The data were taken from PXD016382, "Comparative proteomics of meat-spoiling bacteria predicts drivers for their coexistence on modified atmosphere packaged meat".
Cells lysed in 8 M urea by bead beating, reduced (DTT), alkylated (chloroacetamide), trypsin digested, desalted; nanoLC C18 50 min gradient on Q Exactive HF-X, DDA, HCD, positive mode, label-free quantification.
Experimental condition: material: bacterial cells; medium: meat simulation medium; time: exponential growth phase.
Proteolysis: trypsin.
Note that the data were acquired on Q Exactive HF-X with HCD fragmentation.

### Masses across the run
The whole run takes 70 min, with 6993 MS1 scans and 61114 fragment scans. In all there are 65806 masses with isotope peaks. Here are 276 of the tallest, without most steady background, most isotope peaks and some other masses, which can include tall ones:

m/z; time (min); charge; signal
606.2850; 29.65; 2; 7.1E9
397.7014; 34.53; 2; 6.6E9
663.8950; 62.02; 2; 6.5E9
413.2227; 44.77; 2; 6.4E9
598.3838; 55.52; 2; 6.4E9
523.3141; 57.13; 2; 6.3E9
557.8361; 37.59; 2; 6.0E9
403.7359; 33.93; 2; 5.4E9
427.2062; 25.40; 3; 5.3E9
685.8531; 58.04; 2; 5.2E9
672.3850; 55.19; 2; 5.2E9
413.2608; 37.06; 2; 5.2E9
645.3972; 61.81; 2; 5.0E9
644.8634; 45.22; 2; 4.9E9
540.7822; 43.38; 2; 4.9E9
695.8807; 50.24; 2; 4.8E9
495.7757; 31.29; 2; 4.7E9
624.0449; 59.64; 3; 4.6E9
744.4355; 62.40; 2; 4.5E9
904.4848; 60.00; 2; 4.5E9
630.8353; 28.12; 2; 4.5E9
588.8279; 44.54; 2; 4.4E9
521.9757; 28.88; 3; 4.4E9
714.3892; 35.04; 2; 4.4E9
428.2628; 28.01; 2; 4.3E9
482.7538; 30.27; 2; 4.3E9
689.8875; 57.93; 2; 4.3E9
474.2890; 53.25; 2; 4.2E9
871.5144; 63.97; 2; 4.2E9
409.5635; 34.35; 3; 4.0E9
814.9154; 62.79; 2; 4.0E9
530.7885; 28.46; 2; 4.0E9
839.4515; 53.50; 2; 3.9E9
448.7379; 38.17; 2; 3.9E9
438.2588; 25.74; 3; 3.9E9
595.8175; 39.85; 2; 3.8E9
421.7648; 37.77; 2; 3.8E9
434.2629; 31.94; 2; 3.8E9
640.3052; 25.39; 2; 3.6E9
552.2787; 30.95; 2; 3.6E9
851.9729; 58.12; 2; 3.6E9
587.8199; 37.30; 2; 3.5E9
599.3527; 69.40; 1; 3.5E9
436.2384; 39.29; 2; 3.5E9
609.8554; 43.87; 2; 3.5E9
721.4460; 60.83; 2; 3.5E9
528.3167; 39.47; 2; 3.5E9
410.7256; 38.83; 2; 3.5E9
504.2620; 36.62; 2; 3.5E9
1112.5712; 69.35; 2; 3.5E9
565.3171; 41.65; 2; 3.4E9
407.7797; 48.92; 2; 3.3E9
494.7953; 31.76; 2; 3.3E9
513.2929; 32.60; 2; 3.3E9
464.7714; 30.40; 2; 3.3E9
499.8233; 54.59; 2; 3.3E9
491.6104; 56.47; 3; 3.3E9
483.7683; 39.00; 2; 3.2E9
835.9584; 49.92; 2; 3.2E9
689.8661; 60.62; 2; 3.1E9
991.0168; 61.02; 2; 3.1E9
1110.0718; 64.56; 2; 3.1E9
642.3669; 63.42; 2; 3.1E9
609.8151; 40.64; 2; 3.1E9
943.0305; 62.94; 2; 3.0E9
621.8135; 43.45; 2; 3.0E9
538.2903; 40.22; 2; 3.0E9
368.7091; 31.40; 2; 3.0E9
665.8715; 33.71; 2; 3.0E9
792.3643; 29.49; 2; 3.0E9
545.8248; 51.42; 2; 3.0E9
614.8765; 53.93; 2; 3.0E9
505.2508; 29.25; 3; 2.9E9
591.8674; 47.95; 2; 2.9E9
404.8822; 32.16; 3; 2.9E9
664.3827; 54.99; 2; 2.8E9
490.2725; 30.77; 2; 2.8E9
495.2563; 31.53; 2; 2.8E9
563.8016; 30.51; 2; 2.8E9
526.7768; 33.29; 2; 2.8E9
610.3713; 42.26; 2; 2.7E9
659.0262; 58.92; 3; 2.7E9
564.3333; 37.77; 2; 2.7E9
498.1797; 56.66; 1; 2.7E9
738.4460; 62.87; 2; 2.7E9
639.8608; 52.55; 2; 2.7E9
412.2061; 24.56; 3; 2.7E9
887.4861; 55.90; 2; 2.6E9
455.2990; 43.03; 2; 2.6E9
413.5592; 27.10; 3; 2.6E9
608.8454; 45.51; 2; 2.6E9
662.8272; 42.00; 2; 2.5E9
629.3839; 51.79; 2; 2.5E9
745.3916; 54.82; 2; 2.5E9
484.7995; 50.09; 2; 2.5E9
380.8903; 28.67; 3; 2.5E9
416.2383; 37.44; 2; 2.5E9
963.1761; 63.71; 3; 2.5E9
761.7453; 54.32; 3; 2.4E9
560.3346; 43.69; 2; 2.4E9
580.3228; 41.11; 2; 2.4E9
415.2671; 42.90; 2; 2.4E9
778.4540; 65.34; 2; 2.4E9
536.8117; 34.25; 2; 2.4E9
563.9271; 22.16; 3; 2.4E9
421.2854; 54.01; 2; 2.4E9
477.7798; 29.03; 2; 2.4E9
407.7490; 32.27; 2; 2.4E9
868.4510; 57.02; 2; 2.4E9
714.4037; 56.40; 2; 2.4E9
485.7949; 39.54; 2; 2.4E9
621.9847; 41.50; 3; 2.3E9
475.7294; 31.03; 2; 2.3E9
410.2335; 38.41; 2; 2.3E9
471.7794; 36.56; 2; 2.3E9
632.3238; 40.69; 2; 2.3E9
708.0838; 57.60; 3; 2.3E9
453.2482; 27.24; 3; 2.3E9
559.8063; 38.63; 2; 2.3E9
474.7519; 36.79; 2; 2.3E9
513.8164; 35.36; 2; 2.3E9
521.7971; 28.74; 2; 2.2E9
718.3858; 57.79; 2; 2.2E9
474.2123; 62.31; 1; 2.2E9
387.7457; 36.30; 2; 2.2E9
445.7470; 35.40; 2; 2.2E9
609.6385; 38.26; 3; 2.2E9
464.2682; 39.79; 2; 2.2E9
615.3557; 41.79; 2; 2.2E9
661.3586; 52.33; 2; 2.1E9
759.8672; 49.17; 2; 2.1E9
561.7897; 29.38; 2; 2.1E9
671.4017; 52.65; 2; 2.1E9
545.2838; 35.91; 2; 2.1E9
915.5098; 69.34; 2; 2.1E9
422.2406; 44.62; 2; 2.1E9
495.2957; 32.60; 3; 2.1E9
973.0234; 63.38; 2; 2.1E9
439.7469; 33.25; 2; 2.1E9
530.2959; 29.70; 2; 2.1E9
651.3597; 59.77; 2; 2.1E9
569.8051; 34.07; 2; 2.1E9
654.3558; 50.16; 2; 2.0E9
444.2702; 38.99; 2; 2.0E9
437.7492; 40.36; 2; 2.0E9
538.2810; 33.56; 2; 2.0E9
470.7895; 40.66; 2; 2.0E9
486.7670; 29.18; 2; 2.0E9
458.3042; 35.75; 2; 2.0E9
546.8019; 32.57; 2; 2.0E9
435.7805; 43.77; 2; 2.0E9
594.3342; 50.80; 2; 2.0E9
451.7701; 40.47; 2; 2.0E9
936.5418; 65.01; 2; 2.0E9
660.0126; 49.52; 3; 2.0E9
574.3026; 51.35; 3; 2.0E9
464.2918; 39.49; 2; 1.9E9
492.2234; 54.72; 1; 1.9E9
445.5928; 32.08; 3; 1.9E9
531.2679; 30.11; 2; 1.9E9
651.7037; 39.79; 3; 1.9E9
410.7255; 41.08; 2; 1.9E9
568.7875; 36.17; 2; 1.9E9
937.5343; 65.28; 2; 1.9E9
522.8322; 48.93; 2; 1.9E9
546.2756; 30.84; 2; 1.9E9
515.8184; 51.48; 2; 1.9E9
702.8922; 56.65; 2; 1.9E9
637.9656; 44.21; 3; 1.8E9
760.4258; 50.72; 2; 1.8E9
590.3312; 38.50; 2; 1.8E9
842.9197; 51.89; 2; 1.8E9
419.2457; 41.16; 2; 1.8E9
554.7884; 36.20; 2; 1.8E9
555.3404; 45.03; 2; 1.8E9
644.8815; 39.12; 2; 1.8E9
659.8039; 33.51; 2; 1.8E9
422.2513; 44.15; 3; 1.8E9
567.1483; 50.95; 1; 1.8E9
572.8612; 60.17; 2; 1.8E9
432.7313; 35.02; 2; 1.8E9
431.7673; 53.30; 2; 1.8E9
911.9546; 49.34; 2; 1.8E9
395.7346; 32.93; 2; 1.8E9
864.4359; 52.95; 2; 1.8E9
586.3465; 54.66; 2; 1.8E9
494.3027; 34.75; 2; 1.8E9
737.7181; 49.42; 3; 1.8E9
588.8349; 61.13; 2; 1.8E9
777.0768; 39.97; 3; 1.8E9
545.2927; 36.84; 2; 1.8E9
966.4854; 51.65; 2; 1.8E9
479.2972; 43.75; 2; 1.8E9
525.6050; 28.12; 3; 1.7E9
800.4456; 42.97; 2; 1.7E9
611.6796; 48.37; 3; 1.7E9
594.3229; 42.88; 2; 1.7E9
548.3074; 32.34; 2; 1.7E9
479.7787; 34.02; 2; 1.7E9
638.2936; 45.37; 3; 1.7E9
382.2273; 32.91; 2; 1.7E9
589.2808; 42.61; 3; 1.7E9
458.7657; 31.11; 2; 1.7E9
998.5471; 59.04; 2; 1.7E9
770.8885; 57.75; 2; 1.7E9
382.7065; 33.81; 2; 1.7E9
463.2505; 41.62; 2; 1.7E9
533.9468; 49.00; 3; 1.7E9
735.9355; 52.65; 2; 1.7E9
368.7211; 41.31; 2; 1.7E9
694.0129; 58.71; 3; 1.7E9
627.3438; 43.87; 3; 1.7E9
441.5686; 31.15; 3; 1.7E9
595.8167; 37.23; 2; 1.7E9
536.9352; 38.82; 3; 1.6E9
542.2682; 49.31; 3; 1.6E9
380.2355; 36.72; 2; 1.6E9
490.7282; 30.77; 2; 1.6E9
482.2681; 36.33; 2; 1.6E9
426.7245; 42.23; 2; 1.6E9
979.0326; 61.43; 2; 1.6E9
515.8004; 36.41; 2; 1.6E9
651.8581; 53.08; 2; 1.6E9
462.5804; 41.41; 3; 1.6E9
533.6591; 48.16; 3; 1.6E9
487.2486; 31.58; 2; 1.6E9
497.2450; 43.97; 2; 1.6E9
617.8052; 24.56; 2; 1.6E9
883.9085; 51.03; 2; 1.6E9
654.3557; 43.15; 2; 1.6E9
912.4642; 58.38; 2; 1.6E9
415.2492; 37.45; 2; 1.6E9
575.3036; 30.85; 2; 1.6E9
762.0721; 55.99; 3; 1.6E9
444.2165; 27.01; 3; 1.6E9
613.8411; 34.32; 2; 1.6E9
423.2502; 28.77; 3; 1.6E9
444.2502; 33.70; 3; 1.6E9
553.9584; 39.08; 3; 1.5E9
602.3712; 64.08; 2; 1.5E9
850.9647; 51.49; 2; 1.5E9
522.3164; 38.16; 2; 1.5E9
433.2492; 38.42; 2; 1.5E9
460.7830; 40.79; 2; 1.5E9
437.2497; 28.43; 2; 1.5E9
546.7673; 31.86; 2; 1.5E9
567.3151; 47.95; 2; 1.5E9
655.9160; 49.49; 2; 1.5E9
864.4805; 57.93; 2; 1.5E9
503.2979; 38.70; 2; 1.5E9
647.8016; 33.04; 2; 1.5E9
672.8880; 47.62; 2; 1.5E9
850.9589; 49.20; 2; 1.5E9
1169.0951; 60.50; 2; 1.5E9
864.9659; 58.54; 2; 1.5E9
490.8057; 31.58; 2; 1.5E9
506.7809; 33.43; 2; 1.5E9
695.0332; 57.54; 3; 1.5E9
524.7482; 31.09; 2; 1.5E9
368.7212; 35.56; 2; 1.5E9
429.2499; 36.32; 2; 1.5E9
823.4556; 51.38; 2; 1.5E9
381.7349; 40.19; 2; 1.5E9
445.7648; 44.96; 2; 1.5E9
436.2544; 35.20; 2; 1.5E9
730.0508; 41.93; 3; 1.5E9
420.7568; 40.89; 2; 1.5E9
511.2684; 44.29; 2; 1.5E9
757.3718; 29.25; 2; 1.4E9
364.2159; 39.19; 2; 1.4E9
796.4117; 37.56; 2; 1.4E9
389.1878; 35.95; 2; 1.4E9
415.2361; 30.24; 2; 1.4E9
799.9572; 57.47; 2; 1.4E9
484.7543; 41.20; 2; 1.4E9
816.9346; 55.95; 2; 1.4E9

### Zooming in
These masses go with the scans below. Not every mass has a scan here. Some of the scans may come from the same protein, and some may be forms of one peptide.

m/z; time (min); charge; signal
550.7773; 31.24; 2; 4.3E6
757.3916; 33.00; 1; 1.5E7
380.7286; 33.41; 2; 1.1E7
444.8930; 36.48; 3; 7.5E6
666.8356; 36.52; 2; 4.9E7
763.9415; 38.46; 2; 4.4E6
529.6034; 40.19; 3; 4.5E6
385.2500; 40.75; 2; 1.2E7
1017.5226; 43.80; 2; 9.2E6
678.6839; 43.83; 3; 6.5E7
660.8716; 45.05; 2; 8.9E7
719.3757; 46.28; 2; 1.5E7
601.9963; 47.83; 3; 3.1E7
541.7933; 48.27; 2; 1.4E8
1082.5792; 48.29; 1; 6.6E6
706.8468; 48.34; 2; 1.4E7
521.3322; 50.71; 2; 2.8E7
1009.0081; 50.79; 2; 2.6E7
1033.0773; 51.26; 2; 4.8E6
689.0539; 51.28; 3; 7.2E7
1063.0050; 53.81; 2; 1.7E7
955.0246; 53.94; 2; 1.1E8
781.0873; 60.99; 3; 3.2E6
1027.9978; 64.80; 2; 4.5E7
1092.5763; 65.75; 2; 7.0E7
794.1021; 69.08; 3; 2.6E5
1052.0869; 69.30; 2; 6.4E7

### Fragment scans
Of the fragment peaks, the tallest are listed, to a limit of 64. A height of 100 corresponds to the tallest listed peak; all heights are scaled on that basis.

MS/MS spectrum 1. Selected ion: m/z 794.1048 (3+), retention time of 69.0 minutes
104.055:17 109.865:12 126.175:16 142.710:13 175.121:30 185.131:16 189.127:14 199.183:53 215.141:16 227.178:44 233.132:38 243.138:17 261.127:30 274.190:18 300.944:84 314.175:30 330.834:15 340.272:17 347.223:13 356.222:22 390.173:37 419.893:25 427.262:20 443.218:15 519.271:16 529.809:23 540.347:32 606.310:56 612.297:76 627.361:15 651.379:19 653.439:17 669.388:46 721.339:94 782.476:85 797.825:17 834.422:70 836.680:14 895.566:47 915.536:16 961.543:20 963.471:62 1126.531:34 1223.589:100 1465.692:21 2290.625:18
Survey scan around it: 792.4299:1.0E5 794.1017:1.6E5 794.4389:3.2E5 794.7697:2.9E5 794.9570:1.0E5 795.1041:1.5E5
Peptide matches: unidentified

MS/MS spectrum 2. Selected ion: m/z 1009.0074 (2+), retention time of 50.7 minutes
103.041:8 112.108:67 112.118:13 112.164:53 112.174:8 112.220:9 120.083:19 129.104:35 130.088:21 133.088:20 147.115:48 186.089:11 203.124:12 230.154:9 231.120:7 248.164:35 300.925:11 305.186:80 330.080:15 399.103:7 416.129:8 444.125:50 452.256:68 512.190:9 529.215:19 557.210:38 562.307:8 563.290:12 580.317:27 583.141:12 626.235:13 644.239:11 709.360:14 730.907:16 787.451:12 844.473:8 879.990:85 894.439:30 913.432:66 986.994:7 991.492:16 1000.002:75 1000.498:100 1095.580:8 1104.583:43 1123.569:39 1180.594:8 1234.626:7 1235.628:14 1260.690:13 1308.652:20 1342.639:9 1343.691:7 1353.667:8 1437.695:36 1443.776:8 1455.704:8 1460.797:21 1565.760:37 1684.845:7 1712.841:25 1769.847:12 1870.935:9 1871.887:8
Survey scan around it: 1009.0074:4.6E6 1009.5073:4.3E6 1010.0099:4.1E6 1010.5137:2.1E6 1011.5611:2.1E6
Peptide matches:
- C(+39.99)DANISLRPIGQEQFGTK - 0.75
Assigned peaks: 1000.498 -> p-NH3++, 879.990 -> y16++, 305.186 -> y3, 1000.002 -> p-H2O++, 452.256 -> y4, 913.432 -> b8, 444.125 -> b4, 147.115 -> y1, 1104.583 -> y10, 1123.569 -> b10, 557.210 -> b5, 1565.760 -> b14, 1437.695 -> b13, 129.104 -> y1-H2O, 248.164 -> y2, 894.439 -> y8, 580.317 -> y5, 1712.841 -> b15, 1460.797 -> y13, 130.088 -> y1-NH3, 1308.652 -> b12, 120.083 -> imm. F, 529.215 -> a5, 730.907 -> y13++, 330.080 -> b3, 709.360 -> y6, 1260.690 -> y11, 626.235 -> b6-H2O, 563.290 -> y5-NH3, 1769.847 -> b16, 787.451 -> y14++, 644.239 -> b6, 186.089 -> int(AN), 230.154 -> y2-H2O, 416.129 -> a4, 1443.776 -> y13-NH3, 1180.594 -> b11, 844.473 -> y15++, 562.307 -> y5-H2O, 1095.580 -> a10, 1684.845 -> a15

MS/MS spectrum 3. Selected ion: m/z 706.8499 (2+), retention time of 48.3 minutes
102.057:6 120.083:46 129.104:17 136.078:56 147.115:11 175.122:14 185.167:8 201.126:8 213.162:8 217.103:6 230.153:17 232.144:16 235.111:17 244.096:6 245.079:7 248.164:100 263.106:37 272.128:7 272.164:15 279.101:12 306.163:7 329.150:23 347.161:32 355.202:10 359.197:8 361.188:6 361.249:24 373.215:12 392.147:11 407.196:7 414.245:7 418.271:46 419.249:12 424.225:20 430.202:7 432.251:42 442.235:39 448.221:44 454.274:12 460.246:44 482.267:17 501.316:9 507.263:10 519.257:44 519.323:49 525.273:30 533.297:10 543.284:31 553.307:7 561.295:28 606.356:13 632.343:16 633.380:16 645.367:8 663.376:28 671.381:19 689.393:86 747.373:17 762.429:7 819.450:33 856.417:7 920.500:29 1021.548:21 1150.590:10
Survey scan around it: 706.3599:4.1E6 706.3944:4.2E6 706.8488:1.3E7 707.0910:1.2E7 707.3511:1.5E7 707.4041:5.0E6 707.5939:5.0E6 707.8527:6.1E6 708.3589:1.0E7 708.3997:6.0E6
Peptide matches:
- FDETTGETILMR - 0.99
Assigned peaks: 120.083 -> imm. F, 263.106 -> b2, 819.450 -> y7, 920.500 -> y8, 1021.548 -> y9, 235.111 -> a2, 633.380 -> y5, 175.122 -> y1, 419.249 -> y3, 392.147 -> b3, 1150.590 -> y10, 306.163 -> y2, 762.429 -> y6, 102.057 -> imm. E

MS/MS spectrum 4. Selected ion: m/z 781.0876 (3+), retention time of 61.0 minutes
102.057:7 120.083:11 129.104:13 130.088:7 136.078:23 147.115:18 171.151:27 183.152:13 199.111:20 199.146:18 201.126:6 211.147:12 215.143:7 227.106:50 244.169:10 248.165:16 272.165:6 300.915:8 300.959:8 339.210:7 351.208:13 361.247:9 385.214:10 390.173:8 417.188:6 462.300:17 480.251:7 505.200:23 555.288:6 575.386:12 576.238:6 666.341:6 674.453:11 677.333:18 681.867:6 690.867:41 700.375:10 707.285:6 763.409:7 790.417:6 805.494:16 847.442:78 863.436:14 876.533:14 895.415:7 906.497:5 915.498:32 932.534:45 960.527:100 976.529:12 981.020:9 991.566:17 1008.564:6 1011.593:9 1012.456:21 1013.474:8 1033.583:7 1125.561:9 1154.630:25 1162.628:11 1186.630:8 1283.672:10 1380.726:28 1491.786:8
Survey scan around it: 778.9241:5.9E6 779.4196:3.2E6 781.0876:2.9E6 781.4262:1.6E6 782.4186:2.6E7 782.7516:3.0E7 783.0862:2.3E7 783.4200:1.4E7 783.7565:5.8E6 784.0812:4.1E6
Peptide matches:
- RYVEELGLPEYDAMVLTLTK via the M+1 peak - 0.99
Assigned peaks: 960.527 -> b8, 847.442 -> b7, 227.106 -> int(PE), 932.534 -> a8, 690.867 -> y12++, 1380.726 -> y12, 1154.630 -> y10, 505.200 -> int(PEYD), 136.078 -> imm. Y, 199.111 -> int(PE-CO), 147.115 -> y1, 677.333 -> b5, 991.566 -> y9, 462.300 -> y4, 805.494 -> y7, 248.165 -> y2, 876.533 -> y8, 183.152 -> int(LP-CO), 129.104 -> y1-H2O, 211.147 -> int(LP), 575.386 -> y5, 674.453 -> y6, 1283.672 -> y11, 361.247 -> y3, 390.173 -> int(PEY), 1186.630 -> b10, 130.088 -> y1-NH3, 215.143 -> int(LT), 102.057 -> imm. E, 790.417 -> b6, 681.867 -> y12-H2O++, 666.341 -> b11-H2O++, 417.188 -> int(DAMV), 576.238 -> int(PEYDA)

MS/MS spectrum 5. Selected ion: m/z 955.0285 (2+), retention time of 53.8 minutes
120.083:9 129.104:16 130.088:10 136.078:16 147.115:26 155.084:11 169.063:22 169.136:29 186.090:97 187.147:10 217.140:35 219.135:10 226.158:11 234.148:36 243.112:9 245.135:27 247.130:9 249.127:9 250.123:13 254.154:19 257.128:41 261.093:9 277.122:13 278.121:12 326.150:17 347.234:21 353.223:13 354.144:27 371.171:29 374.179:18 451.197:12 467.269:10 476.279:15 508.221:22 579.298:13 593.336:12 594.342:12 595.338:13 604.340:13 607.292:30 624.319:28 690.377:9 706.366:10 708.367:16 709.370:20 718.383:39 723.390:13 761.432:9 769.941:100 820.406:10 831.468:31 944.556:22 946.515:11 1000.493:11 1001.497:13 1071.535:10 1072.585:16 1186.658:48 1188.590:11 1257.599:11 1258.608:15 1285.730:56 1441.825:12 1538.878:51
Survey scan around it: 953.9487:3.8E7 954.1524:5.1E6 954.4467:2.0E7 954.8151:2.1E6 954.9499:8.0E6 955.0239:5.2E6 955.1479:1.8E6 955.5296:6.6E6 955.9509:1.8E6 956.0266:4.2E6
Peptide matches:
- GQANPGVVNQLLNQELSK - 0.99
Assigned peaks: 769.941 -> y14++, 186.090 -> b2, 1285.730 -> y11, 1538.878 -> y14, 1186.658 -> y10, 257.128 -> b3, 718.383 -> y6, 234.148 -> y2, 831.468 -> y7, 607.292 -> b7-NH3, 371.171 -> b4, 624.319 -> b7, 354.144 -> b4-NH3, 147.115 -> y1, 944.556 -> y8, 508.221 -> b6-NH3, 169.063 -> b2-NH3, 347.234 -> y3, 254.154 -> int(PGV), 129.104 -> y1-H2O, 476.279 -> y4, 723.390 -> b8, 604.340 -> y5, 353.223 -> int(PGVV), 1441.825 -> y13, 451.197 -> b5-NH3, 155.084 -> int(PG), 946.515 -> p-NH3++, 130.088 -> y1-NH3, 467.269 -> int(PGVVN), 706.366 -> b8-NH3, 820.406 -> b9-NH3, 243.112 -> int(NQ), 761.432 -> y14-NH3++

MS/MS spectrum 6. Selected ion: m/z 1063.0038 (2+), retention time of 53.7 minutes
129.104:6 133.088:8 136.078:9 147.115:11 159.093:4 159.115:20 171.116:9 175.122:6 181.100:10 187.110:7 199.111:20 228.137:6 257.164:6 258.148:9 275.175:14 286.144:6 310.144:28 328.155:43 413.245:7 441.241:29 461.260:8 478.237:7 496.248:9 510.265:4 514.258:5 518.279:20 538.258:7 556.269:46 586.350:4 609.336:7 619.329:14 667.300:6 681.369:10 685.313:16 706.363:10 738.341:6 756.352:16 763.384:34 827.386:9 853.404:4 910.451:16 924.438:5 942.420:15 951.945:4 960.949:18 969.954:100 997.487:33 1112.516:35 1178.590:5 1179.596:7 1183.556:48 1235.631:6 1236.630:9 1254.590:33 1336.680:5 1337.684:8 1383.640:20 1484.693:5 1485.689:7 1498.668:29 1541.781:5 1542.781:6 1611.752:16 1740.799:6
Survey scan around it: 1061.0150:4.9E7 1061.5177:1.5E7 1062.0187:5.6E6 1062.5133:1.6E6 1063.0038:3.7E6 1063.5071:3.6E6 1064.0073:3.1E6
Peptide matches:
- SVPTELDEAADSFGSTGWQK - 0.99
Assigned peaks: 969.954 -> y18++, 1183.556 -> y11, 556.269 -> int(PTELD), 328.155 -> int(PTE), 1112.516 -> y10, 763.384 -> y7, 997.487 -> y9, 1254.590 -> y12, 1498.668 -> y14, 441.241 -> int(PTEL), 310.144 -> int(PTE-H2O), 199.111 -> int(PT), 159.115 -> a2, 1383.640 -> y13, 518.279 -> y4, 960.949 -> y18-H2O++, 910.451 -> y8, 1611.752 -> y15, 685.313 -> int(PTELDE), 275.175 -> y2, 619.329 -> y5, 147.115 -> y1, 706.363 -> y6, 181.100 -> int(PT-H2O), 171.116 -> int(PT-CO), 496.248 -> b5-H2O, 258.148 -> y2-NH3, 461.260 -> y3, 609.336 -> b6-H2O, 187.110 -> b2, 129.104 -> y1-H2O, 1740.799 -> y16, 257.164 -> y2-H2O, 924.438 -> b9-H2O, 514.258 -> b5, 159.093 -> imm. W, 853.404 -> b8-H2O

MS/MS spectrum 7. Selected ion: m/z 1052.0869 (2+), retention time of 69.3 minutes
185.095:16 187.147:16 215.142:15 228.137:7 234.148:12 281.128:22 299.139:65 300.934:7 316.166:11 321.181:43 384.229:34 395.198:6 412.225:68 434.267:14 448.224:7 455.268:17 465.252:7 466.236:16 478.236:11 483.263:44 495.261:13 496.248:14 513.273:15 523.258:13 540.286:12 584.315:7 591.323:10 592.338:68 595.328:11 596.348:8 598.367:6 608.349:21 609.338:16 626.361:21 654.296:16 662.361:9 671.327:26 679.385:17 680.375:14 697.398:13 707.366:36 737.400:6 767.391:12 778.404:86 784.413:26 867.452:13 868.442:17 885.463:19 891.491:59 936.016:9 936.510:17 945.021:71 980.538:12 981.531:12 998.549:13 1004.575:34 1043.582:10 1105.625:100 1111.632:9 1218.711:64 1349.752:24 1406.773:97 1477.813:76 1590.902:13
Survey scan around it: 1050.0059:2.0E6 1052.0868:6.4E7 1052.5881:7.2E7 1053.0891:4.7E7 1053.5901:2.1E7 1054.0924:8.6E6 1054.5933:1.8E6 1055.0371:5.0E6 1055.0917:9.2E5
Peptide matches:
- LTPSNLAGMITLIADGTISSK - 0.99
Assigned peaks: 1105.625 -> y11, 1406.773 -> y14, 778.404 -> y8, 1477.813 -> y15, 945.021 -> y19++, 412.225 -> int(PSNL), 592.338 -> y6, 299.139 -> int(PSN), 1218.711 -> y12, 891.491 -> y9, 483.263 -> int(PSNLA), 321.181 -> y3, 707.366 -> y7, 1004.575 -> y10, 1349.752 -> y13, 281.128 -> int(PSN-H2O), 608.349 -> b6-H2O, 626.361 -> b6, 885.463 -> b9, 868.442 -> b9-NH3, 679.385 -> b7-H2O, 936.510 -> y19-NH3++, 185.095 -> int(PS), 609.338 -> b6-NH3, 187.147 -> a2, 215.142 -> b2, 513.273 -> b5, 680.375 -> b7-NH3, 434.267 -> y4, 496.248 -> b5-NH3, 998.549 -> b10, 495.261 -> b5-H2O, 867.452 -> b9-H2O, 1590.902 -> y16, 697.398 -> b7, 234.148 -> y2, 540.286 -> int(PSNLAG), 980.538 -> b10-H2O, 1043.582 -> p-NH3++, 936.016 -> y19-H2O++, 228.137 -> int(NL), 737.400 -> b8-NH3, 598.367 -> a6

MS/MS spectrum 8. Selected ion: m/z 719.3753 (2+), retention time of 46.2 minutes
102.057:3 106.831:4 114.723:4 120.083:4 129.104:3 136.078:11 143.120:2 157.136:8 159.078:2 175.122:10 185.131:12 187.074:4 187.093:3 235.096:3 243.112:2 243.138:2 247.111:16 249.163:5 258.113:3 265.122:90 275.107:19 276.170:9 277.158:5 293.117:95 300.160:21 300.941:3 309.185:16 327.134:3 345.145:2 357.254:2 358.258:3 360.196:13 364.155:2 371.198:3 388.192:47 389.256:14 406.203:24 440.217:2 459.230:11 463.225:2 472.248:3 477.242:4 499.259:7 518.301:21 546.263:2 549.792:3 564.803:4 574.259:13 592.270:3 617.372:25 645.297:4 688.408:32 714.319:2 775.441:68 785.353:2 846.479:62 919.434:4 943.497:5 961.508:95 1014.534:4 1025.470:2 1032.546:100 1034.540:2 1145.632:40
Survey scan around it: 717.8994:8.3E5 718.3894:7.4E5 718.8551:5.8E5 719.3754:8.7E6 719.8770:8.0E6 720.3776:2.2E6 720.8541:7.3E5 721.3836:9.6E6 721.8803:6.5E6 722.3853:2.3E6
Peptide matches:
- EYLADASAVELTR - 0.99
Assigned peaks: 1032.546 -> y10, 961.508 -> y9, 293.117 -> b2, 265.122 -> a2, 775.441 -> y7, 846.479 -> y8, 388.192 -> b3-H2O, 1145.632 -> y11, 688.408 -> y6, 617.372 -> y5, 406.203 -> b3, 300.160 -> int(LAD), 518.301 -> y4, 275.107 -> b2-H2O, 389.256 -> y3, 574.259 -> b5-H2O, 185.131 -> int(LA), 136.078 -> imm. Y, 459.230 -> b4-H2O, 175.122 -> y1, 276.170 -> y2, 157.136 -> int(LA-CO), 943.497 -> y9-H2O, 249.163 -> int(YL-CO), 277.158 -> int(YL), 1014.534 -> y10-H2O, 564.803 -> y11-NH3++, 477.242 -> b4, 645.297 -> b6-H2O, 187.074 -> int(AD), 102.057 -> a1, 371.198 -> int(LADA), 592.270 -> b5, 258.113 -> int(ADA), 472.248 -> y9-H2O++, 463.225 -> int(YLAD), 159.078 -> int(AS), 345.145 -> int(ADAS), 243.138 -> int(EL)

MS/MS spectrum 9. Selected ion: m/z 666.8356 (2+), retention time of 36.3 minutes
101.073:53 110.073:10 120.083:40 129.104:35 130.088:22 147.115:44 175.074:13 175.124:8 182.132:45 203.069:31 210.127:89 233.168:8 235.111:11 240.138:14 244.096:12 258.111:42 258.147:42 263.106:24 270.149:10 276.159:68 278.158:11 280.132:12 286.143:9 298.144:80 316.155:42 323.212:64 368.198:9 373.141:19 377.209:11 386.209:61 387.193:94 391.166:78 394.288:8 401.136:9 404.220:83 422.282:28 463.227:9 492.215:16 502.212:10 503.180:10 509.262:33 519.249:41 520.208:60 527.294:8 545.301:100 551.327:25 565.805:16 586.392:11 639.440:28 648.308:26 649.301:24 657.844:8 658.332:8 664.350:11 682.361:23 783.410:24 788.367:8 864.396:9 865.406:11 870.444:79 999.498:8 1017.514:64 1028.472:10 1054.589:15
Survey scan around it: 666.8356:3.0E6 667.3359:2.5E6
Peptide matches:
- DSLFSTHPATEK - 0.99
Assigned peaks: 545.301 -> y5, 298.144 -> b3-H2O, 870.444 -> y8, 276.159 -> y2, 1017.514 -> y9, 147.115 -> y1, 316.155 -> b3, 258.147 -> y2-H2O, 120.083 -> imm. F, 129.104 -> y1-H2O, 509.262 -> y9++, 203.069 -> b2, 783.410 -> y7, 682.361 -> y6, 130.088 -> y1-NH3, 565.805 -> y10++, 175.074 -> a2, 377.209 -> y3, 235.111 -> int(FS), 664.350 -> y6-H2O, 270.149 -> int(PAT), 110.073 -> imm. H, 463.227 -> b4, 788.367 -> b7, 527.294 -> y5-H2O, 999.498 -> y9-H2O

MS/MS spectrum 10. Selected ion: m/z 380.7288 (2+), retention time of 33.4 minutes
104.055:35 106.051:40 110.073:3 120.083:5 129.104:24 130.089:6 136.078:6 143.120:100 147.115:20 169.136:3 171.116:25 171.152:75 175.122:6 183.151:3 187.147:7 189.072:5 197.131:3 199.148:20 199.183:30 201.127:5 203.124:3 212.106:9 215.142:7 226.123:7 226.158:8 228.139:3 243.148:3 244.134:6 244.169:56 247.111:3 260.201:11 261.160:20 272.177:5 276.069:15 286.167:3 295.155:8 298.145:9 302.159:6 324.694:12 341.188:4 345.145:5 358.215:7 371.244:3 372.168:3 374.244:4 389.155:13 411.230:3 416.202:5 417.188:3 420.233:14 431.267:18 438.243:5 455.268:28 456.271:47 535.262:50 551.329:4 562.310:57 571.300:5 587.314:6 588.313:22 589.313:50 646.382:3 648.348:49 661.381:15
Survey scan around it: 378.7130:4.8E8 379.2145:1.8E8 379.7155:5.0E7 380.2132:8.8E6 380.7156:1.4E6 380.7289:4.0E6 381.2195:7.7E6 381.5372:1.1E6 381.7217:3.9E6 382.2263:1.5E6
Peptide matches:
- VVMGLNK - 0.99
Assigned peaks: 171.152 -> a2, 562.310 -> y5, 104.055 -> imm. M, 129.104 -> y1-H2O, 261.160 -> y2, 147.115 -> y1, 199.148 -> b2, 431.267 -> y4, 661.381 -> y6, 244.134 -> y2-NH3, 130.089 -> y1-NH3, 302.159 -> int(MGL), 416.202 -> int(MGLN), 374.244 -> y3, 243.148 -> y2-H2O

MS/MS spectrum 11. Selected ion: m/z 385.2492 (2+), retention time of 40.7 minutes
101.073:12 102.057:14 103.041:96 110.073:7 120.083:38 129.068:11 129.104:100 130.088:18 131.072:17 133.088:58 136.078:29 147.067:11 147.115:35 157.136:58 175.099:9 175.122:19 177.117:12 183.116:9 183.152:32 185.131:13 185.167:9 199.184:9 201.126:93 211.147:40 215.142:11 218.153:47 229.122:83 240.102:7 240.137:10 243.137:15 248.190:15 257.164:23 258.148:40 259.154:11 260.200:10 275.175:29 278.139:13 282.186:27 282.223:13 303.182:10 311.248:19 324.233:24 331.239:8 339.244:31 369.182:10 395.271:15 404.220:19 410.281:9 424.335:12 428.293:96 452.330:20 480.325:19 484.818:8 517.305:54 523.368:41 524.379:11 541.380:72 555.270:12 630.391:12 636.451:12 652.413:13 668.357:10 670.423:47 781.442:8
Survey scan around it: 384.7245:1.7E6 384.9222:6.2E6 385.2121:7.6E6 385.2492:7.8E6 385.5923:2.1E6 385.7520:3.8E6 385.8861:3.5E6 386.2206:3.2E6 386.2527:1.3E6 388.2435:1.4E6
Peptide matches:
- VELPIAK - 0.70
- VELPLAK - 0.25
I/L variants: identical fragment masses.
Assigned peaks for the first candidate: 129.104 -> y1-H2O, 428.293 -> y4, 201.126 -> a2, 229.122 -> b2, 541.380 -> y5, 670.423 -> y6, 218.153 -> y2, 147.115 -> y1, 282.186 -> int(PIA), 324.233 -> int(LPI), 130.088 -> y1-NH3, 395.271 -> int(LPIA), 102.057 -> imm. E, 652.413 -> y6-H2O, 331.239 -> y3
Probable co-eluting peptide: AIKPLLLEQK (3+, m/z 384.92): 185.131 -> b2, 275.175 -> y2, 404.220 -> y3, 410.281 -> b4, 517.305 -> y4, 523.368 -> b5, 630.391 -> y5, 636.451 -> b6

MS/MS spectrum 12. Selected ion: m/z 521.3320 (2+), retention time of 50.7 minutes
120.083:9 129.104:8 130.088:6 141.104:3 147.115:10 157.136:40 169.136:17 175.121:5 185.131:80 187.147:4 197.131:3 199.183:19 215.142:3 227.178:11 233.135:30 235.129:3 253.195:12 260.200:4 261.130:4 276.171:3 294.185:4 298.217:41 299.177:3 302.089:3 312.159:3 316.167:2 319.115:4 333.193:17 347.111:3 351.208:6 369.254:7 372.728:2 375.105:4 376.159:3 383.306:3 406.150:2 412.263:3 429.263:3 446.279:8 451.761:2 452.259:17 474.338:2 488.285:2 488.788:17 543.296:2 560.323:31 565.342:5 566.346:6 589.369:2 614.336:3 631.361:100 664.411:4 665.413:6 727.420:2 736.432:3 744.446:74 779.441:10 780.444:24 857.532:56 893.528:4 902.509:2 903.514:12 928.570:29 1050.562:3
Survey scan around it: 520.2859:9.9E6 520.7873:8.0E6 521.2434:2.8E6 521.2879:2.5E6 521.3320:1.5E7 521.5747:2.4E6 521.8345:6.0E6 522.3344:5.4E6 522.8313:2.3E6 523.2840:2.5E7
Peptide matches:
- IALLANIGTR - 0.99
Assigned peaks: 631.361 -> y6, 185.131 -> b2, 744.446 -> y7, 857.532 -> y8, 298.217 -> b3, 157.136 -> a2, 560.323 -> y5, 928.570 -> y9, 199.183 -> int(LL-CO), 333.193 -> y3, 227.178 -> int(LL), 446.279 -> y4, 369.254 -> int(ALLA), 175.121 -> y1, 299.177 -> int(LAN), 276.171 -> y2, 614.336 -> y6-NH3, 412.263 -> int(LLAN), 372.728 -> y7++, 727.420 -> y7-NH3, 316.167 -> y3-NH3, 543.296 -> y5-NH3

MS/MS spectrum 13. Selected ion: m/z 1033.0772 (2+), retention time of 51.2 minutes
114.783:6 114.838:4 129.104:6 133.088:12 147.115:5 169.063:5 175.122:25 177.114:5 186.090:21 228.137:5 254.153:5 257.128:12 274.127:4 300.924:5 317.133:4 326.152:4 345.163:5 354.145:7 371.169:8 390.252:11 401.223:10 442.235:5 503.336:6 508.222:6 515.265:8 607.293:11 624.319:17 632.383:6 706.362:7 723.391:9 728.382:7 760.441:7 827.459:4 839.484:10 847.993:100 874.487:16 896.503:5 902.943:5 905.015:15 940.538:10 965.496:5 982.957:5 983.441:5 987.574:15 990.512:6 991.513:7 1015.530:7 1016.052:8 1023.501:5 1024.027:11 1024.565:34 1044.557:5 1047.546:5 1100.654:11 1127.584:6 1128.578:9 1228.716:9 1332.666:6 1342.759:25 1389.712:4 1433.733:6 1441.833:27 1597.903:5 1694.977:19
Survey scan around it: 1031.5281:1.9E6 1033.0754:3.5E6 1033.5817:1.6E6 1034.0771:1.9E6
Relative to scan 5, the neutral mass is about 156.10 Da heavier. Recurring here: that scan's b2, b3, b4, b7 and b8. Shifted by that mass: that scan's y2 to 390.252 (y3 here), y3 to 503.336 (y4 here), y4 to 632.383 (y5 here), y5 to 760.441 (y6 here), y6 to 874.487 (y7 here).
Peptide matches:
- GQANPGVVNQLLNQELSKR - 0.99
Assigned peaks: 847.993 -> y15++, 1024.565 -> p-NH3++, 1441.833 -> y12, 175.122 -> y1, 1342.759 -> y11, 186.090 -> b2, 1694.977 -> y15, 624.319 -> b7, 874.487 -> y7, 905.015 -> y16++, 987.574 -> y8, 257.128 -> b3, 607.293 -> b7-NH3, 390.252 -> y3, 1100.654 -> y9, 940.538 -> y17++, 839.484 -> y15-NH3++, 723.391 -> b8, 1228.716 -> y10, 371.169 -> b4, 354.145 -> b4-NH3, 706.362 -> b8-NH3, 760.441 -> y6, 632.383 -> y5, 508.222 -> b6-NH3, 503.336 -> y4, 169.063 -> b2-NH3, 965.496 -> b10, 896.503 -> y16-NH3++, 254.153 -> int(PGV), 228.137 -> int(LN)

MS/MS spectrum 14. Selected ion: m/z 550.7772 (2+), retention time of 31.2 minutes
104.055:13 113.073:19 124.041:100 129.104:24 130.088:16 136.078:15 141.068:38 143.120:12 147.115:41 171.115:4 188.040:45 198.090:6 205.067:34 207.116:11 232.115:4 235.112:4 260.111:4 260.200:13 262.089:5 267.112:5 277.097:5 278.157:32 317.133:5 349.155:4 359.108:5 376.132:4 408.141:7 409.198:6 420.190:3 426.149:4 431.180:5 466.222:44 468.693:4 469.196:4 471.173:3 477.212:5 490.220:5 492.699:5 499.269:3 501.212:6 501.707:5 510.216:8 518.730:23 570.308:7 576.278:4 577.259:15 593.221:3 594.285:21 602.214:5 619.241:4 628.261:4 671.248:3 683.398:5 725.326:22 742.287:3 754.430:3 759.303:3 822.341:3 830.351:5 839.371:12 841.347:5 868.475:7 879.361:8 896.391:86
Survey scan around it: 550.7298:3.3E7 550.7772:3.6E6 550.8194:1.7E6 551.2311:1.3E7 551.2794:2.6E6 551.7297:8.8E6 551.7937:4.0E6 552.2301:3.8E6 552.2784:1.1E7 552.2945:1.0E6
Peptide matches: not identified

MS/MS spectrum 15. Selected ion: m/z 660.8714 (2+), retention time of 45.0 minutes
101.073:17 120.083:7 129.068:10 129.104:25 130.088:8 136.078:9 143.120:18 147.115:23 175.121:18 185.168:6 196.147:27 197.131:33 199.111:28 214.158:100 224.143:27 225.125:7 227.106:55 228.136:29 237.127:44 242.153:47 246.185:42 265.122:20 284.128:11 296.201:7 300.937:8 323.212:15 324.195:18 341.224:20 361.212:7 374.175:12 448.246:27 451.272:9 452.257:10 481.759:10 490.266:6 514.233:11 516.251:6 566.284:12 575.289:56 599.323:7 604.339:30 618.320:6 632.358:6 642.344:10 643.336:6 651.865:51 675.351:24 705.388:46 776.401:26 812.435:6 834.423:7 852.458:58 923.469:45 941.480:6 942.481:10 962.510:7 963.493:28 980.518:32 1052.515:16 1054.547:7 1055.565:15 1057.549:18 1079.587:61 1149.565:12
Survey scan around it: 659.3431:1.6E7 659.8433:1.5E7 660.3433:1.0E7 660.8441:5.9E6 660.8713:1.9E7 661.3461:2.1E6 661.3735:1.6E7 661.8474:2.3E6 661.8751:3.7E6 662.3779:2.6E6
Peptide matches:
- QIVQFTGVSDVK - 0.99
Assigned peaks: 214.158 -> a2, 1079.587 -> y10, 852.458 -> y8, 651.865 -> p-H2O++, 242.153 -> b2, 705.388 -> y7, 246.185 -> y2, 980.518 -> y9, 604.339 -> y6, 228.136 -> int(VQ), 963.493 -> y9-NH3, 448.246 -> y4, 224.143 -> b2-H2O, 129.104 -> y1-H2O, 147.115 -> y1, 341.224 -> b3, 324.195 -> b3-NH3, 1057.549 -> b10-H2O, 101.073 -> a1, 323.212 -> b3-H2O, 452.257 -> b4-NH3, 481.759 -> y9-H2O++, 451.272 -> b4-H2O, 130.088 -> y1-NH3, 599.323 -> b5-NH3, 962.510 -> y9-H2O, 120.083 -> imm. F, 361.212 -> y3, 225.125 -> b2-NH3

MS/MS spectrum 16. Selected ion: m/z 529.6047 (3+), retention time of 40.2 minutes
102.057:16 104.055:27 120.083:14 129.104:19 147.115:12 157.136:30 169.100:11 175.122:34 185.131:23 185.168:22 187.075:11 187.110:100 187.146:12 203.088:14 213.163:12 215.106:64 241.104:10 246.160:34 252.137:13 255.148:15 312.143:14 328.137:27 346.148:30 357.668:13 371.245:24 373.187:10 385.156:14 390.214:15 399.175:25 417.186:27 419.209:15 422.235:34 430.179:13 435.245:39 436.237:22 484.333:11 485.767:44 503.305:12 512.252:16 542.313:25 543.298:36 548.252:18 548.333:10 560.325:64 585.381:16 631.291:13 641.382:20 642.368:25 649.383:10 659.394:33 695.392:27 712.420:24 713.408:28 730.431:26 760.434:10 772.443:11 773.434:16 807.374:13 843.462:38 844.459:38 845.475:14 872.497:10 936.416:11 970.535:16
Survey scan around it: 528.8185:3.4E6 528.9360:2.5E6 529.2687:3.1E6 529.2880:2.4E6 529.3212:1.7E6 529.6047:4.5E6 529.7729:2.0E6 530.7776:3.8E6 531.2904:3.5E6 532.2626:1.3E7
Peptide matches:
- RFDETTGETILM(+15.99)R via the M+2 peak - 0.90
Assigned peaks: 435.245 -> y3, 175.122 -> y1, 104.055 -> imm. M, 371.245 -> y3-CH4SO, 548.252 -> b4, 585.381 -> y5-CH4SO, 102.057 -> imm. E, 419.209 -> b3, 120.083 -> imm. F, 631.291 -> b5-H2O, 807.374 -> b7, 936.416 -> b8, 484.333 -> y4-CH4SO, 872.497 -> y8-CH4SO, 649.383 -> y5, 548.333 -> y4

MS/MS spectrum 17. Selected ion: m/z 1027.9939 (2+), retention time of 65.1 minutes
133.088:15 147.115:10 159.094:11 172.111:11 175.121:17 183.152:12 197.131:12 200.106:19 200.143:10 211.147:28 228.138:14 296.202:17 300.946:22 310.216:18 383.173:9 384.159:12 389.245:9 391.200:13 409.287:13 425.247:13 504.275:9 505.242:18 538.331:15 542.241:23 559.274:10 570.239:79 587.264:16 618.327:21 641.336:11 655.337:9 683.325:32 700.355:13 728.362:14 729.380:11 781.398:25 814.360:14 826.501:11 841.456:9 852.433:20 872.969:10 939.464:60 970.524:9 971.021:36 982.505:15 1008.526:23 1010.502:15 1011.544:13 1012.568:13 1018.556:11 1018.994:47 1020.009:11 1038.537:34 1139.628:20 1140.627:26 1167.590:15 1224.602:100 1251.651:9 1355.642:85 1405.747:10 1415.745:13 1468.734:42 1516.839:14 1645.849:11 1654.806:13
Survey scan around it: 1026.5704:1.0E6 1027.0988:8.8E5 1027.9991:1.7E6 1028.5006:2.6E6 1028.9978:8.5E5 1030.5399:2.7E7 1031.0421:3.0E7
Peptide matches:
- QASNWLMGEVSAYLNSER - 0.99
Assigned peaks: 1224.602 -> y11, 1355.642 -> y12, 570.239 -> b5-NH3, 939.464 -> y8, 1018.994 -> p-H2O++, 1468.734 -> y13, 1038.537 -> y9, 683.325 -> b6-NH3, 781.398 -> y6, 618.327 -> y5, 852.433 -> y7, 200.106 -> b2, 505.242 -> y4, 175.121 -> y1, 587.264 -> b5, 1167.590 -> y10, 814.360 -> b7-NH3, 228.138 -> int(LN), 700.355 -> b6, 391.200 -> y3, 1654.806 -> y14, 384.159 -> b4-NH3, 159.094 -> imm. W, 172.111 -> a2, 200.143 -> int(LN-CO), 383.173 -> b4-H2O

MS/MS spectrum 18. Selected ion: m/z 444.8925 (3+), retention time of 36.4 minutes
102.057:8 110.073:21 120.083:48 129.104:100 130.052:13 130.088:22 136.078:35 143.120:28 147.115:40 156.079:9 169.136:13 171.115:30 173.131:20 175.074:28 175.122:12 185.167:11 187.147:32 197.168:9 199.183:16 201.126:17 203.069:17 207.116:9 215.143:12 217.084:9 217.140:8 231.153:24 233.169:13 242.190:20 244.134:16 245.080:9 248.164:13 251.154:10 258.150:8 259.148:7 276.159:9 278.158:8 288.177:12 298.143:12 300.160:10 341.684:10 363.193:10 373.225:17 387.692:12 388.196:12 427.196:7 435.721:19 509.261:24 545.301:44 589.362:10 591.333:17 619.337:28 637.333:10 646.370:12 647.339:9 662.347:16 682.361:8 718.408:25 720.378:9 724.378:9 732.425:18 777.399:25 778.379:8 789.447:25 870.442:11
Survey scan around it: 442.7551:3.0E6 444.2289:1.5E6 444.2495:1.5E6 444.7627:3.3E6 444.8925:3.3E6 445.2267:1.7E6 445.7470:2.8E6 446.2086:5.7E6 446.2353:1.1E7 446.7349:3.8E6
Same neutral mass as scan 9, at another charge and at about the same time. Shared peaks include that scan's b2, y1, y2, y5, y6, y8 and y9++.
Peptide matches:
- DSLFSTHPATEK - 0.99
Assigned peaks: 129.104 -> y1-H2O, 120.083 -> imm. F, 545.301 -> y5, 147.115 -> y1, 175.074 -> a2, 509.261 -> y9++, 130.088 -> y1-NH3, 110.073 -> imm. H, 435.721 -> y8++, 203.069 -> b2, 298.143 -> b3-H2O, 870.442 -> y8, 341.684 -> y6++, 276.159 -> y2, 102.057 -> imm. E, 258.150 -> y2-H2O, 682.361 -> y6

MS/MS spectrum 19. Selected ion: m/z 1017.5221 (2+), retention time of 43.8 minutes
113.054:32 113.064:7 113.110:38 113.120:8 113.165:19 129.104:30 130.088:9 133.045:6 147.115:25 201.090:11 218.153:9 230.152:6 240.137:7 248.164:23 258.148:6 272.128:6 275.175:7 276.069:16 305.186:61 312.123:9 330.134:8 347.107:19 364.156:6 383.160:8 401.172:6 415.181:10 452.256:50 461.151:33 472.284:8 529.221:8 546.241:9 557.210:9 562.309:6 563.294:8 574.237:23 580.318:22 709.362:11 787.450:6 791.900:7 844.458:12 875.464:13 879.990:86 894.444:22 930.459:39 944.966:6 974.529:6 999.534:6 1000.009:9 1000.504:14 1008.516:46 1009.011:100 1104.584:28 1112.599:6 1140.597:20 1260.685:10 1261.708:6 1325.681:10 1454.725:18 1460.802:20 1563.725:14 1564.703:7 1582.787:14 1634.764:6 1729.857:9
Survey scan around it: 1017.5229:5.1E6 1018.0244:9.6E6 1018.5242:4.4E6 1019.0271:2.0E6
Peptide matches:
- C(+57.02)DANISLRPIGQEQFGTK - 0.99
Assigned peaks: 1009.011 -> p-NH3++, 879.990 -> y16++, 305.186 -> y3, 452.256 -> y4, 1008.516 -> p-H2O++, 930.459 -> b8, 461.151 -> b4, 129.104 -> y1-H2O, 1104.584 -> y10, 147.115 -> y1, 574.237 -> b5, 248.164 -> y2, 894.444 -> y8, 580.318 -> y5, 1460.802 -> y13, 1140.597 -> b10, 347.107 -> b3, 1454.725 -> b13, 276.069 -> b2, 1582.787 -> b14, 709.362 -> y6, 1260.685 -> y11, 1325.681 -> b12, 546.241 -> a5, 130.088 -> y1-NH3, 557.210 -> b5-NH3, 1729.857 -> b15, 563.294 -> y5-NH3, 791.900 -> b14++, 787.450 -> y14++, 230.152 -> y2-H2O, 562.309 -> y5-H2O, 133.045 -> a1, 1112.599 -> a10

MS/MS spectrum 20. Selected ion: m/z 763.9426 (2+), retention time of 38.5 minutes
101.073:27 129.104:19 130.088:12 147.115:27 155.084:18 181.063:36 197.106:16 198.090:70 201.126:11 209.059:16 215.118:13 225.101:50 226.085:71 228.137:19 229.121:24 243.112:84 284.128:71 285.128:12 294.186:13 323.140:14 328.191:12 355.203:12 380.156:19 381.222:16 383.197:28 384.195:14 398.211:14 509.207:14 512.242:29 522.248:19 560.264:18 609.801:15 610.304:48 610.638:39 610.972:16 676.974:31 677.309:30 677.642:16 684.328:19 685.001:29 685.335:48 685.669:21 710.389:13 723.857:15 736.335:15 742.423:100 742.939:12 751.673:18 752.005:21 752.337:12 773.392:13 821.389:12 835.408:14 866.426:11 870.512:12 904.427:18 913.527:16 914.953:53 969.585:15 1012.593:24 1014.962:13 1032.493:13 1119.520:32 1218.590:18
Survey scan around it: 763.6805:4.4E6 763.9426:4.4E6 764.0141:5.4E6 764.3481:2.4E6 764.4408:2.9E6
Peptide matches: no reliable match

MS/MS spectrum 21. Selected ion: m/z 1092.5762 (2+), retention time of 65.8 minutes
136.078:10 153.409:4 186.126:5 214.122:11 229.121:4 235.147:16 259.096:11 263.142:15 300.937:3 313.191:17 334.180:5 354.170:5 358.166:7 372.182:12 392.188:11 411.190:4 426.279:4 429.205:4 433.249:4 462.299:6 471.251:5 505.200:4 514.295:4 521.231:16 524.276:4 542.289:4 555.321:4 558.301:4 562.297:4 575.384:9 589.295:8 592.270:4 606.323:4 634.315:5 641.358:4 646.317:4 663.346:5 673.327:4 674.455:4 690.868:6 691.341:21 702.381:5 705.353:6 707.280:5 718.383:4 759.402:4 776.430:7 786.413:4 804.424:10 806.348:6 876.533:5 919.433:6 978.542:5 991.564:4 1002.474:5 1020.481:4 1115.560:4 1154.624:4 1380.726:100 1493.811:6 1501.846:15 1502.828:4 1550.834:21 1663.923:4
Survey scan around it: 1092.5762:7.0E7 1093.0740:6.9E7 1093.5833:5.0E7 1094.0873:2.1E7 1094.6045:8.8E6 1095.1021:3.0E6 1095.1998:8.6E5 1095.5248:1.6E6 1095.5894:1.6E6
Peptide matches:
- YVEELGLPEYDAMVLTLTK - 0.99
Assigned peaks: 1380.726 -> y12, 1550.834 -> y14, 691.341 -> b6, 521.231 -> b4, 235.147 -> a2, 263.142 -> b2, 372.182 -> int(EEL), 392.188 -> b3, 259.096 -> int(EE), 136.078 -> imm. Y, 804.424 -> b7, 575.384 -> y5, 776.430 -> a7, 358.166 -> int(VEE), 690.868 -> y12++, 1493.811 -> y13, 462.299 -> y4, 354.170 -> int(EEL-H2O), 663.346 -> a6, 471.251 -> int(VEEL), 876.533 -> y8, 707.280 -> int(PEYDAM), 634.315 -> b5, 606.323 -> a5, 673.327 -> b6-H2O, 505.200 -> int(PEYD), 1663.923 -> y15, 674.455 -> y6, 229.121 -> int(VE), 429.205 -> int(EELG), 1154.624 -> y10, 991.564 -> y9, 786.413 -> b7-H2O
Probable co-eluting peptide: NVVIEEPLEALFIQNSEIK (2+, m/z 1093.10): 214.122 -> b2, 313.191 -> b3, 426.279 -> b4, 555.321 -> b5, 718.383 -> y6, 978.542 -> y8, 1501.846 -> y13

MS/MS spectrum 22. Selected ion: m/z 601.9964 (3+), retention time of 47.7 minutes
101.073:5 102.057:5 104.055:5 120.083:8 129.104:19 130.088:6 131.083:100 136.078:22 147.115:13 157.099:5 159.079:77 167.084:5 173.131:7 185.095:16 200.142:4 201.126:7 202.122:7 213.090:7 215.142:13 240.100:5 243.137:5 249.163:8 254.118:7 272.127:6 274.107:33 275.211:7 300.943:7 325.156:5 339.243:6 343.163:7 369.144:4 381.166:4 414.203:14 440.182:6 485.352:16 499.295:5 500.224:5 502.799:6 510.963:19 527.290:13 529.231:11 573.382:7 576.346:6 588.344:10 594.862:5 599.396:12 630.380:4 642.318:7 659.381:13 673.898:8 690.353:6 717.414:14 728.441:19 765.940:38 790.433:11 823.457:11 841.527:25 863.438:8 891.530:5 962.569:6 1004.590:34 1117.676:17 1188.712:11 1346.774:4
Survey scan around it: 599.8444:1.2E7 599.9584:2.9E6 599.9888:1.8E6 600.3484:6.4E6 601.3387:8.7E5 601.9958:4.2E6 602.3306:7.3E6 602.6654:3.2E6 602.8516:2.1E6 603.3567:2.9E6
Peptide matches:
- SADPSSAALYIENPLKK - 0.99
Assigned peaks: 131.083 -> a2, 159.079 -> b2, 765.940 -> y14++, 1004.590 -> y8, 274.107 -> b3, 841.527 -> y7, 136.078 -> imm. Y, 510.963 -> y14+++, 129.104 -> y1-H2O, 728.441 -> y6, 1117.676 -> y9, 185.095 -> int(PS), 485.352 -> y4, 414.203 -> int(PSSAA), 717.414 -> y13++, 147.115 -> y1, 527.290 -> int(PSSAAL), 215.142 -> int(IE-CO), 599.396 -> y5, 1188.712 -> y10, 823.457 -> y15++, 673.898 -> y12++, 213.090 -> int(DP), 275.211 -> y2, 343.163 -> int(PSSA), 254.118 -> int(PSS-H2O), 339.243 -> int(PLK), 272.127 -> int(PSS), 440.182 -> b5-H2O, 130.088 -> y1-NH3, 502.799 -> y8++, 102.057 -> imm. E, 157.099 -> int(PS-CO), 594.862 -> y10++, 243.137 -> int(IE), 167.084 -> int(PS-H2O), 630.380 -> y11++, 1346.774 -> y12

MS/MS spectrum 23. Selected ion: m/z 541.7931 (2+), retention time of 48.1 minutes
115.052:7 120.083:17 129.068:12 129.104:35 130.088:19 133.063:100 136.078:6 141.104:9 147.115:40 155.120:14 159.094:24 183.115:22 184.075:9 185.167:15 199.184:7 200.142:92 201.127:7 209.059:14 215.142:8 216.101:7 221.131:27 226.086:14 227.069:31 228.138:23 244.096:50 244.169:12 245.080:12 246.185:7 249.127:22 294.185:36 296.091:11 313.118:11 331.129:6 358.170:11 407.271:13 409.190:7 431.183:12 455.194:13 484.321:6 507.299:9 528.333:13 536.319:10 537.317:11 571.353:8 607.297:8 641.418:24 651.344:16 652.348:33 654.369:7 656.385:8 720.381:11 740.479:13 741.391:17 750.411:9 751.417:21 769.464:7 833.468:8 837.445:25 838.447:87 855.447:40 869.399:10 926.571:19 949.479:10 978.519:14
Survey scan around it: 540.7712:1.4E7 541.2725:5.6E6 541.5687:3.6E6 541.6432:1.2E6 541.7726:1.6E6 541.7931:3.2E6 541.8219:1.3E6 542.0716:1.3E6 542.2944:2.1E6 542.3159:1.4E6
Peptide matches:
- NLNSFNFVK - 0.99
Assigned peaks: 200.142 -> a2, 855.447 -> y7, 147.115 -> y1, 129.104 -> y1-H2O, 228.138 -> b2, 130.088 -> y1-NH3, 120.083 -> imm. F, 507.299 -> y4, 246.185 -> y2, 409.190 -> int(FNF), 654.369 -> y5
Probable co-eluting peptide: IKEILSPGANDVWVIQRPK (4+, m/z 541.57): 244.169 -> y2, 484.321 -> b4, 528.333 -> y4, 641.418 -> y5, 926.571 -> y7

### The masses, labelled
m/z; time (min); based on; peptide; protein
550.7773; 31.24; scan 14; unlabelled; -
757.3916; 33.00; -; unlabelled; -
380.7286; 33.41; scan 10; VVMGLNK; htpX
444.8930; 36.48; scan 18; DSLFSTHPATEK; htpX
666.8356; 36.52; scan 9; DSLFSTHPATEK; htpX
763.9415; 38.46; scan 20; unlabelled; -
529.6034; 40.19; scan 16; RFDETTGETILM(+15.99)R via the M+2 peak; gatB
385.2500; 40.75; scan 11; VELPIAK (I or L uncertain); Glycine/betaine ABC transporter (A0A2R8A0U3)
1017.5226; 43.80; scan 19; C(+57.02)DANISLRPIGQEQFGTK; gatB
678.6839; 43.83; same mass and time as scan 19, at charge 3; C(+57.02)DANISLRPIGQEQFGTK; gatB
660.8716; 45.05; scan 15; QIVQFTGVSDVK; gatB
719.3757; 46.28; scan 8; EYLADASAVELTR; htpX
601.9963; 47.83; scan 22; SADPSSAALYIENPLKK; htpX
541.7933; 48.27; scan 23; NLNSFNFVK; gatB
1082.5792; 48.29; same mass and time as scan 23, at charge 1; NLNSFNFVK; gatB
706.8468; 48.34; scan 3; FDETTGETILMR; gatB
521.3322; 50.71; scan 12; IALLANIGTR; htpX
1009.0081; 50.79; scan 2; C(+39.99)DANISLRPIGQEQFGTK (uncertain); gatB, if the peptide is right
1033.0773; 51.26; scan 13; GQANPGVVNQLLNQELSKR; gatB
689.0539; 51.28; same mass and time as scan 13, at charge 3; GQANPGVVNQLLNQELSKR; gatB
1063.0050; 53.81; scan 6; SVPTELDEAADSFGSTGWQK; Glycine/betaine ABC transporter (A0A2R8A0U3)
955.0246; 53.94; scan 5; GQANPGVVNQLLNQELSK; gatB
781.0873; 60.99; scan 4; RYVEELGLPEYDAMVLTLTK via the M+1 peak; gatB
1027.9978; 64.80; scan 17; QASNWLMGEVSAYLNSER; gatB
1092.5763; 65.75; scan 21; YVEELGLPEYDAMVLTLTK; gatB
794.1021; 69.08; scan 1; unlabelled; -
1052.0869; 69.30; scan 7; LTPSNLAGMITLIADGTISSK; gatB

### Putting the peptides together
- Scans 3, 4, 5, 7, 13, 15, 16, 17, 19, 21 and 23: 11 peptides of Aspartyl/glutamyl-tRNA(Asn/Gln) amidotransferase subunit B (gatB, A0A2R7ZYQ8). These scans cover residues 173-184, 192-209, 214-222, 248-260, 303-322, 340-357, 365-385 and 458-476 of its 476 residues. Scan 2 may belong here too.
- Scans 6 and 11: 2 peptides of Glycine/betaine ABC transporter (CKN69_11005, A0A2R8A0U3). These scans cover residues 180-199 and 203-209 of its 282 residues.
- Scans 8, 9, 10, 12, 18 and 22: 5 peptides of Protease HtpX homolog (htpX, A0A2R7ZVQ0). These scans cover residues 64-70, 167-176, 226-238, 258-274 and 278-289 of its 297 residues.